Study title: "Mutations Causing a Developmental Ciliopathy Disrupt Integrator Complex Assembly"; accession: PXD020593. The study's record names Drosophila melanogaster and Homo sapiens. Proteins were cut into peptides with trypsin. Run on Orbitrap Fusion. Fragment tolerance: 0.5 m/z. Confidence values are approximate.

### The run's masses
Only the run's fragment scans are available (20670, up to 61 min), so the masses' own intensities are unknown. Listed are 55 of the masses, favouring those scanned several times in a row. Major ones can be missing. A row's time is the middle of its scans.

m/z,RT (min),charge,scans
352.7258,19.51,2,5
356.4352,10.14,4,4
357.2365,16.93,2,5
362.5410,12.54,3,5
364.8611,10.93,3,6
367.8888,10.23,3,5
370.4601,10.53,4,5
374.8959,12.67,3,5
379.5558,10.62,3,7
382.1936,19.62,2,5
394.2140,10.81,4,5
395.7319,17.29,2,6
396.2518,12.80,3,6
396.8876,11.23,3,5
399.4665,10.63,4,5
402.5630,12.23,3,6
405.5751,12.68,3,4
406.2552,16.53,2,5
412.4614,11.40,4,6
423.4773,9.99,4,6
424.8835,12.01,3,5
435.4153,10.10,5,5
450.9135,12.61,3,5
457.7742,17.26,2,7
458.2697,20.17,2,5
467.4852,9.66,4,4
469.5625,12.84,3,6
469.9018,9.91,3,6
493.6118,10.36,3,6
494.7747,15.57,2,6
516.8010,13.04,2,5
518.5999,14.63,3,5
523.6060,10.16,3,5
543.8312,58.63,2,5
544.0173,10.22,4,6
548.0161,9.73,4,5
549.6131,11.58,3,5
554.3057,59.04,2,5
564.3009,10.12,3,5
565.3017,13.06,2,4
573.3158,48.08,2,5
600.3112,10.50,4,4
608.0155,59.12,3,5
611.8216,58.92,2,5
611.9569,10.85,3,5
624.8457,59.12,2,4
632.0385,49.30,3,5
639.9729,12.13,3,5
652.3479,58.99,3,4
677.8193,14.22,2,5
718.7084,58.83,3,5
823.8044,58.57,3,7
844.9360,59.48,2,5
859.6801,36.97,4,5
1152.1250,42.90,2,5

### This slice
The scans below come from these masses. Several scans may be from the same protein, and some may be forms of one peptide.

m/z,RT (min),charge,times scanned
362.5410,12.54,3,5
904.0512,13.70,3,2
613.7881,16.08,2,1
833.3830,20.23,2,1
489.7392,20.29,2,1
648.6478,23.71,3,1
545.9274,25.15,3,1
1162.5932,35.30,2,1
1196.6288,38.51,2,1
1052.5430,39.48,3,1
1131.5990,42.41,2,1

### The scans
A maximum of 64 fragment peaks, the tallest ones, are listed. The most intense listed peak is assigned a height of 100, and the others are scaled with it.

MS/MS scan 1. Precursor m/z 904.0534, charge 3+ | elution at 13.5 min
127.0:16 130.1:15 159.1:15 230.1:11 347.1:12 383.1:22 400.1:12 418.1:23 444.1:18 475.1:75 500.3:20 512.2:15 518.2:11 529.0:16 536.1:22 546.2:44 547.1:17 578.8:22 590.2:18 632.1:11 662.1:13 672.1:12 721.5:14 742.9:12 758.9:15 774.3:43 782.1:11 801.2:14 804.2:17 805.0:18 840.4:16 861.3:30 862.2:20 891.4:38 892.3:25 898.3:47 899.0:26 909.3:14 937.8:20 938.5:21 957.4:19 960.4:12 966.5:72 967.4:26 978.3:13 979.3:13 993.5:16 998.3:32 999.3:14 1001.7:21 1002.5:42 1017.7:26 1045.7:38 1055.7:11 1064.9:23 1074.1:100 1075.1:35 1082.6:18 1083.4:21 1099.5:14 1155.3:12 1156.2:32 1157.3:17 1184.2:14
Fragment ions: 418.1 -> y(4), 475.1 -> y(5) +G, 590.2 -> y(6) +D, 774.3 -> y(8) +PS, 861.3 -> y(9) +S, 998.3 -> y(10) +H, 1156.2 -> y(12) +SA, 578.8 -> y(12)^2+, 801.2 -> y(17)^2+, 909.3 -> y(19)^2+ +SE, 937.8 -> y(20)^2+ +G, 966.5 -> y(21)^2+ +G, 1001.7 -> y(22)^2+ +A, 1045.7 -> y(23)^2+ +S, 1074.1 -> y(24)^2+ +G, 1155.3 -> y(25)^2+ +Y, 1184.2 -> y(26)^2+ +G, 230.1 -> b(3) +GN[+0.9840]G, 957.4 -> y(21)-H2O^2+, 536.1 -> a(7), 898.3 -> precursor-H2O^3+, 862.2 -> y(9) isotope, 999.3 -> y(10) isotope, 1157.3 -> y(12) isotope
Call: GN[+0.9840]GGGGYGSAGGSESTASVSAHSPSDGPSSK (high, 95%)

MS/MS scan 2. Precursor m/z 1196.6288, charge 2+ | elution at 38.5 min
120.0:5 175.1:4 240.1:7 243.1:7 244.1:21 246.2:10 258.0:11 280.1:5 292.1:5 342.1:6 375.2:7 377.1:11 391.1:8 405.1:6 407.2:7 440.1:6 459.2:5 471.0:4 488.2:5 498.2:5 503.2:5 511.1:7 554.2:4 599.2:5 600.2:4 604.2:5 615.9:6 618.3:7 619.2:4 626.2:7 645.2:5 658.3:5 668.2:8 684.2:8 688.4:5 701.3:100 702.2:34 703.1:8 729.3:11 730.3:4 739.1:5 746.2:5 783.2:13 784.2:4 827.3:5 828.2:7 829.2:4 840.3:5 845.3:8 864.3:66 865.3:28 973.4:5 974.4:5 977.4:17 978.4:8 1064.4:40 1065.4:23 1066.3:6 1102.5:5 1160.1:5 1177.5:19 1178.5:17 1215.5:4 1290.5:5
Fragment ions: 175.1 -> y(1) +R, 246.2 -> y(2) +A, 375.2 -> y(3) +E, 503.2 -> y(4) +Q, 604.2 -> y(5) +T, 701.3 -> y(6) +P, 864.3 -> y(7) +Y, 977.4 -> y(8) +L, 1064.4 -> y(9) +S, 1177.5 -> y(10) +L, 1290.5 -> y(11) +L, 258.0 -> b(3) +LSG, 405.1 -> b(4) +F, 618.3 -> b(6) +VN, 746.2 -> b(7) +Q, 845.3 -> b(8) +V, 974.4 -> b(9) +E, 1102.5 -> b(10) +Q, 1215.5 -> b(11) +L, 684.2 -> y(6)-NH3, 240.1 -> b(3)-H2O, 729.3 -> b(7)-NH3, 827.3 -> b(8)-H2O, 828.2 -> b(8)-NH3, 377.1 -> a(4), 120.0 -> imm F, 702.2 -> y(6) isotope, 730.3 -> b(7)-NH3 isotope, 829.2 -> b(8)-NH3 isotope, 865.3 -> y(7) isotope, 978.4 -> y(8) isotope, 1065.4 -> y(9) isotope, 1178.5 -> y(10) isotope
Call: LSGFVNQVEQLLSLYPTQEAR (very high, 99%)

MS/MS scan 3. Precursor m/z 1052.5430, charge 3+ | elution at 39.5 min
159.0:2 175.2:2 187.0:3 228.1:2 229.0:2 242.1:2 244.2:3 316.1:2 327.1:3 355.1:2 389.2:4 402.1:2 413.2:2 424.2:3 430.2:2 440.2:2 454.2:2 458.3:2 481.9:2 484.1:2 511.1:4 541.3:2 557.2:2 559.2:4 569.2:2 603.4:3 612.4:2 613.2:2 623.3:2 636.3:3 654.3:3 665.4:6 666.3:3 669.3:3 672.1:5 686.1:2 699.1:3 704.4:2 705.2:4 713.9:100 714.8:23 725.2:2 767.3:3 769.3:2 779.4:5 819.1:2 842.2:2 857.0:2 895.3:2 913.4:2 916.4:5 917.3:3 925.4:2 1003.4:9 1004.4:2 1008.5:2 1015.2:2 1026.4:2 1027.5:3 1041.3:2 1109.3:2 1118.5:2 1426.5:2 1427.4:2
Fragment ions: 175.2 -> y(1) +R, 389.2 -> y(3) +TL, 603.4 -> y(5) +TI, 916.4 -> y(8) +PSE, 1003.4 -> y(9) +S, 1118.5 -> y(10) +D, 665.4 -> y(12)^2+ +PN, 713.9 -> y(13)^2+ +P, 779.4 -> y(14)^2+ +M, 1015.2 -> y(19)^2+, 430.2 -> b(5), 559.2 -> b(6) +E, 672.1 -> b(7) +I, 913.4 -> b(9) +LQ, 1026.4 -> b(10) +L, 228.1 -> b(3)-H2O, 541.3 -> b(6)-H2O, 654.3 -> b(7)-H2O, 917.3 -> y(8) isotope, 1004.4 -> y(9) isotope
Call: GSTIAEILQLTGVSVEMPPNDSPSETITLR (very high, 99%)

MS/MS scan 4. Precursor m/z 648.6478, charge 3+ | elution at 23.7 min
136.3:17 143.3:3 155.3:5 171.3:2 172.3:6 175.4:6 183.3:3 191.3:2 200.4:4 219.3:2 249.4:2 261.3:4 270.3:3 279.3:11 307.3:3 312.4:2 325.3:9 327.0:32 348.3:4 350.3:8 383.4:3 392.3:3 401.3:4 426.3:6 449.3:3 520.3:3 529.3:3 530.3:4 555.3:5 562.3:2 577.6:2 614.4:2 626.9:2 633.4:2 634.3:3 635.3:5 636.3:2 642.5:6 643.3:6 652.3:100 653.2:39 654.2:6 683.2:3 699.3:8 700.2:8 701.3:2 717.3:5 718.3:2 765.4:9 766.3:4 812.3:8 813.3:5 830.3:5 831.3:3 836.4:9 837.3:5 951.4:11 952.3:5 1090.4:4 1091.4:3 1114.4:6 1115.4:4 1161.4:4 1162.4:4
Fragment ions: 426.3 -> y(3) +NHR, 652.3 -> y(5) +PE, 327.0 -> y(5)^2+, 765.4 -> y(6) +I, 836.4 -> y(7) +A, 951.4 -> y(8) +D, 1114.4 -> y(9) +Y, 614.4 -> y(10)^2+ +L, 717.3 -> b(7), 830.3 -> b(8) +L, 812.3 -> b(8)-H2O, 699.3 -> y(12)^2+ or b(7)-H2O, 136.3 -> imm Y, 653.2 -> y(5) isotope, 718.3 -> b(7) isotope, 766.3 -> y(6) isotope, 813.3 -> b(8)-H2O isotope, 831.3 -> b(8) isotope, 837.3 -> y(7) isotope, 952.3 -> y(8) isotope, 1115.4 -> y(9) isotope
Call: QASMELGLYDAIPENHR (very high, 99%)

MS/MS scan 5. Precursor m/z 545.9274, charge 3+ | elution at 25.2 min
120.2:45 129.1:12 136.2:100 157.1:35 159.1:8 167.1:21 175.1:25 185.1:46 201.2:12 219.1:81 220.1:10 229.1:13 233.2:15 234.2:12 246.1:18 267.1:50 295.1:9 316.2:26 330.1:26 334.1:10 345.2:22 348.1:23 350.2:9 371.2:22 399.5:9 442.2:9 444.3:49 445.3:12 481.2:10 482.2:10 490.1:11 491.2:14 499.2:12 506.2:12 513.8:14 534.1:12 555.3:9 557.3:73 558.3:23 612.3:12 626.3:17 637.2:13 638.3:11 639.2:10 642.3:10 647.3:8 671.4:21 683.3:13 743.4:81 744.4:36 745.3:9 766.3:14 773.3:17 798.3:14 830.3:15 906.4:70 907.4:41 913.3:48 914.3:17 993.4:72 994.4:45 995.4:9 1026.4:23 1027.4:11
Fragment ions: 371.2 -> y(3) +HSK, 499.2 -> y(4) +Q, 612.3 -> y(5) +L, 683.3 -> y(6) +A, 798.3 -> y(7) +D, 399.5 -> y(7)^2+, 913.3 -> y(8) +D, 1026.4 -> y(9) +I, 513.8 -> y(9)^2+, 671.4 -> y(12)^2+ +SDI, 295.1 -> b(2) +YM, 481.2 -> y(4)-H2O, 482.2 -> y(4)-NH3, 267.1 -> a(2) or y(7)^3+, 136.2 -> imm Y, 914.3 -> y(8) isotope, 1027.4 -> y(9) isotope
Call: YMSDIIDDALQHSK (very high, 99%)

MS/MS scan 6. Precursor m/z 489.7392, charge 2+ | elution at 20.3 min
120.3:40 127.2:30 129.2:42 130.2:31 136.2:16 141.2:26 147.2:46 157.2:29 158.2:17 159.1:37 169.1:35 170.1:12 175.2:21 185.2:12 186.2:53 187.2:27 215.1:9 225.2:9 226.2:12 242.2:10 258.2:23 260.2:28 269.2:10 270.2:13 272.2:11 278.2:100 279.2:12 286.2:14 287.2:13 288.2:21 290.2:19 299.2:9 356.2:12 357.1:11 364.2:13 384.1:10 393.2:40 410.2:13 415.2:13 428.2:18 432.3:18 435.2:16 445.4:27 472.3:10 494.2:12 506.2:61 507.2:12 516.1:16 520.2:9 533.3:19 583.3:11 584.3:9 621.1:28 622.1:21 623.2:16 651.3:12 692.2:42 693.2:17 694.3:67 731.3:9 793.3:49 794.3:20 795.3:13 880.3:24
Fragment ions: 147.2 -> y(1) +K, 278.2 -> y(2) +M, 393.2 -> y(3) +D, 506.2 -> y(4) +L, 692.2 -> y(5) +W, 793.3 -> y(6) +T, 186.2 -> b(2) +AN, 129.2 -> y(1)-H2O, 260.2 -> y(2)-H2O, 169.1 -> b(2)-NH3, 269.2 -> b(3)-H2O, 270.2 -> b(3)-NH3, 159.1 -> imm W, 507.2 -> y(4) isotope, 693.2 -> y(5) isotope, 794.3 -> y(6) isotope
Call: ANTWLDMK (very high, 99%)

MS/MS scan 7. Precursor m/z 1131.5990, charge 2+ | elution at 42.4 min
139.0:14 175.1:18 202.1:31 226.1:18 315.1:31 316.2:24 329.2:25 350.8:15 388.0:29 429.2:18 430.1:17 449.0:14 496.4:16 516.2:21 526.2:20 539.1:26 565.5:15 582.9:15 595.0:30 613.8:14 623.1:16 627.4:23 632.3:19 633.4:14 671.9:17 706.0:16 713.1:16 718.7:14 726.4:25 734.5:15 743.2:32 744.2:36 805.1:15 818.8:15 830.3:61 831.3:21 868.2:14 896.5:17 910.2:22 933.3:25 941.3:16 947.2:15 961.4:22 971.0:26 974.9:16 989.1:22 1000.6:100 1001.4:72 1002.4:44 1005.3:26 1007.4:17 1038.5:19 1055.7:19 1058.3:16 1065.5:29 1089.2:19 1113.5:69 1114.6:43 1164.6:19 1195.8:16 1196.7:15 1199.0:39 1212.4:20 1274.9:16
Fragment ions: 175.1 -> y(1) +R, 388.0 -> y(3) +NV, 516.2 -> y(4) +Q, 830.3 -> y(7) +SNL, 1000.6 -> y(9) +GI, 1113.5 -> y(10) +L, 1212.4 -> y(11) +V, 202.1 -> b(2) +SN, 315.1 -> b(3) +I, 526.2 -> b(5)-NH3, 726.4 -> b(7)-NH3 or y(6)-NH3, 743.2 -> b(7) or y(6), 831.3 -> y(7) isotope, 1001.4 -> y(9) isotope, 1114.6 -> y(10) isotope
Call: SNILDSIC[+57.0215]FVLGISNLQNVR (very high, 99%)

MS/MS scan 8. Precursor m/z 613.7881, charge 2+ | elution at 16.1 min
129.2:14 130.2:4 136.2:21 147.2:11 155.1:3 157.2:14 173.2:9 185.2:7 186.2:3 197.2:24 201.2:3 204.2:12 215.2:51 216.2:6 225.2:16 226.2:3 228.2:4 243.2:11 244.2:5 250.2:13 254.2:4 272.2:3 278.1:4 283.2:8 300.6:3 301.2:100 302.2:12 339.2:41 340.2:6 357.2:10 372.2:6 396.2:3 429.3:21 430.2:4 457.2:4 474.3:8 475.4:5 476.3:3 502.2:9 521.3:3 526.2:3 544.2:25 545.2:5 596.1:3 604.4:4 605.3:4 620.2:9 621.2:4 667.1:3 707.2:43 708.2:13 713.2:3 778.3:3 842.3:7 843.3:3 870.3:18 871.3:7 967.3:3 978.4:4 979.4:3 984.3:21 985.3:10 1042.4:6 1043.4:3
Fragment ions: 147.2 -> y(1) +K, 204.2 -> y(2) +G, 301.2 -> y(3) +P, 372.2 -> y(4) +A, 429.3 -> y(5) +G, 544.2 -> y(6) +D, 707.2 -> y(7) +Y, 870.3 -> y(8) +Y, 984.3 -> y(9) +N, 243.2 -> b(2) +EL, 357.2 -> b(3) +N, 129.2 -> y(1)-H2O, 283.2 -> y(3)-H2O, 526.2 -> y(6)-H2O, 225.2 -> b(2)-H2O, 339.2 -> b(3)-H2O, 502.2 -> b(4)-H2O, 215.2 -> a(2) or y(5)^2+, 136.2 -> imm Y, 430.2 -> y(5) isotope, 545.2 -> y(6) isotope, 708.2 -> y(7) isotope, 871.3 -> y(8) isotope, 985.3 -> y(9) isotope
Call: ELNYYDGAPGK (very high, 99%)

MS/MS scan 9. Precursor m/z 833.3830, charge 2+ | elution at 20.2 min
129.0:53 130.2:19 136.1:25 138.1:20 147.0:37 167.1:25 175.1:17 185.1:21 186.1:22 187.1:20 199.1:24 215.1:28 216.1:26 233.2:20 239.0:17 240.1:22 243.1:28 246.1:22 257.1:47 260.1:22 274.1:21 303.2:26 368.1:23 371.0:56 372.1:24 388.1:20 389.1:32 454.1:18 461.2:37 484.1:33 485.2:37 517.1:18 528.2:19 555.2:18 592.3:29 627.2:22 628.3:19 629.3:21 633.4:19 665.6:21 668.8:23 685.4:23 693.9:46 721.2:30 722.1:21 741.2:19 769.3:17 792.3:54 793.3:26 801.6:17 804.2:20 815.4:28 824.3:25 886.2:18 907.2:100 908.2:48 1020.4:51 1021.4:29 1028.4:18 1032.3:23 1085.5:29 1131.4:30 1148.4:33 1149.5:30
Fragment ions: 147.0 -> y(1) +K, 260.1 -> y(2) +I, 461.2 -> y(5) +GGS, 592.3 -> y(6) +M, 721.2 -> y(7) +E, 792.3 -> y(8) +A, 907.2 -> y(9) +D, 454.1 -> y(9)^2+, 1020.4 -> y(10) +I, 1148.4 -> y(11) +Q, 389.1 -> b(3) +EMQ, 517.1 -> b(4) +Q, 129.0 -> y(1)-H2O, 1131.4 -> y(11)-NH3, 371.0 -> b(3)-H2O, 627.2 -> b(5)-H2O, 741.2 -> b(6)-NH3, 243.1 -> y(2)-NH3 or b(2)-H2O, 793.3 -> y(8) isotope, 908.2 -> y(9) isotope, 1021.4 -> y(10) isotope, 1149.5 -> y(11) isotope
Call: EMQQQIDAEMGGSIK at M+1 (very high, 98%)

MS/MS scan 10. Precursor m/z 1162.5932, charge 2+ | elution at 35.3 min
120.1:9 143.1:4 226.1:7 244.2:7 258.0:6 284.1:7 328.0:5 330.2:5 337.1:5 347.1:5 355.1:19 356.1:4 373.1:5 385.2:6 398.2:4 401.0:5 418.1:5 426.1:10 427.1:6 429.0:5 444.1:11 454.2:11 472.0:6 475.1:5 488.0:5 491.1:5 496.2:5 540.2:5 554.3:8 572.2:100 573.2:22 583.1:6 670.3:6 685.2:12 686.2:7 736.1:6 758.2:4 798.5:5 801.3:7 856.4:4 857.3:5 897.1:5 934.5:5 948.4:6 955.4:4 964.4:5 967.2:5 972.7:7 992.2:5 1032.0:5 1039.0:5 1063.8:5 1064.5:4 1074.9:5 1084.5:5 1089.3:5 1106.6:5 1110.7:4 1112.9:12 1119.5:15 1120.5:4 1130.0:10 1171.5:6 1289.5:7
Fragment ions: 347.1 -> y(3) +EAK, 418.1 -> y(4) +A, 475.1 -> y(5) +G, 572.2 -> y(6) +P, 685.2 -> y(7) +L, 798.5 -> y(8) +L, 1119.5 -> y(11) +FSS, 1289.5 -> y(13) +GI, 143.1 -> b(2) +AA, 244.2 -> b(3) +T, 373.1 -> b(4) +E, 801.3 -> b(8), 948.4 -> b(9) +F, 330.2 -> y(3)-NH3, 554.3 -> y(6)-H2O, 955.4 -> y(10)-NH3, 226.1 -> b(3)-H2O, 355.1 -> b(4)-H2O, 454.2 -> b(5)-H2O, 670.3 -> b(7)-NH3, 444.1 -> a(5), 120.1 -> imm F, 356.1 -> b(4)-H2O isotope, 573.2 -> y(6) isotope, 686.2 -> y(7) isotope, 1120.5 -> y(11) isotope
Call: AATEVNTNFSGIFSSLLPGAEAK (very high, 99%)

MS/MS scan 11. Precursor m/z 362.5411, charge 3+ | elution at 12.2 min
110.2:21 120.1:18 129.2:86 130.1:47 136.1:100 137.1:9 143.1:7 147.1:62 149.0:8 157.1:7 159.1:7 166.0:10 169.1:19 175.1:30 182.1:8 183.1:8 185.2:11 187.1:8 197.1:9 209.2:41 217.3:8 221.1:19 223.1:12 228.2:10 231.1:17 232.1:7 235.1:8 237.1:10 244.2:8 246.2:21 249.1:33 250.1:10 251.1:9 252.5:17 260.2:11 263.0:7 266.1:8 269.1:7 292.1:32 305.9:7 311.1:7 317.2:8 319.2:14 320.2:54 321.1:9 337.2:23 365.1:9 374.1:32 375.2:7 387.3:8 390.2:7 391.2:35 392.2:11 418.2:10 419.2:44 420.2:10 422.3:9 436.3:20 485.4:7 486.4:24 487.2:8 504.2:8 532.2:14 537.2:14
Fragment ions: 147.1 -> y(1) +K, 246.2 -> y(2) +V, 317.2 -> y(3) +A, 159.1 -> y(3)^2+, 374.1 -> y(4) +G, 537.2 -> y(5) +Y, 269.1 -> y(5)^2+, 337.2 -> b(3) +QAH, 169.1 -> b(3)^2+, 436.3 -> b(4) +V, 129.2 -> y(1)-H2O, 228.2 -> y(2)-H2O, 182.1 -> b(2)-H2O, 183.1 -> b(2)-NH3, 319.2 -> b(3)-H2O, 419.2 -> b(4)-NH3, 320.2 -> y(9)^3+ or b(3)-NH3, 110.2 -> imm H, 136.1 -> imm Y, 420.2 -> b(4)-NH3 isotope
Call: QAHVIYGAVK (very high, 99%)

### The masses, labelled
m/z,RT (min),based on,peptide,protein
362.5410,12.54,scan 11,QAHVIYGAVK,gag
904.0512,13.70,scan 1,GN[+0.9840]GGGGYGSAGGSESTASVSAHSPSDGPSSK,DmRH27
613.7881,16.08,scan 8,ELNYYDGAPGK,gag
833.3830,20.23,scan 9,EMQQQIDAEMGGSIK at M+1,LD32453p (Q4QQB8)
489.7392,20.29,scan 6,ANTWLDMK,gag
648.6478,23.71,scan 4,QASMELGLYDAIPENHR,gag
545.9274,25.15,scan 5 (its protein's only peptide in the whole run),YMSDIIDDALQHSK,Taf10b (rests on one peptide)
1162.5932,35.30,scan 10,AATEVNTNFSGIFSSLLPGAEAK,LD32453p (Q4QQB8)
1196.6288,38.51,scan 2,LSGFVNQVEQLLSLYPTQEAR,gag
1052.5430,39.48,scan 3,GSTIAEILQLTGVSVEMPPNDSPSETITLR,Dp1
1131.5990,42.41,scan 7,SNILDSIC[+57.0215]FVLGISNLQNVR,LD32453p (Q4QQB8)

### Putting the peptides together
- Scans 2, 4, 6, 8 and 11: 5 peptides of Gag protein (gag, O96739). These scans cover residues 27-68, 84-91 and 187-203 of its 347 residues.
- Scans 7, 9 and 10: 3 peptides of LD32453p (Q4QQB8). These scans cover residues 50-69, 294-308 and 1042-1064 of its 1190 residues.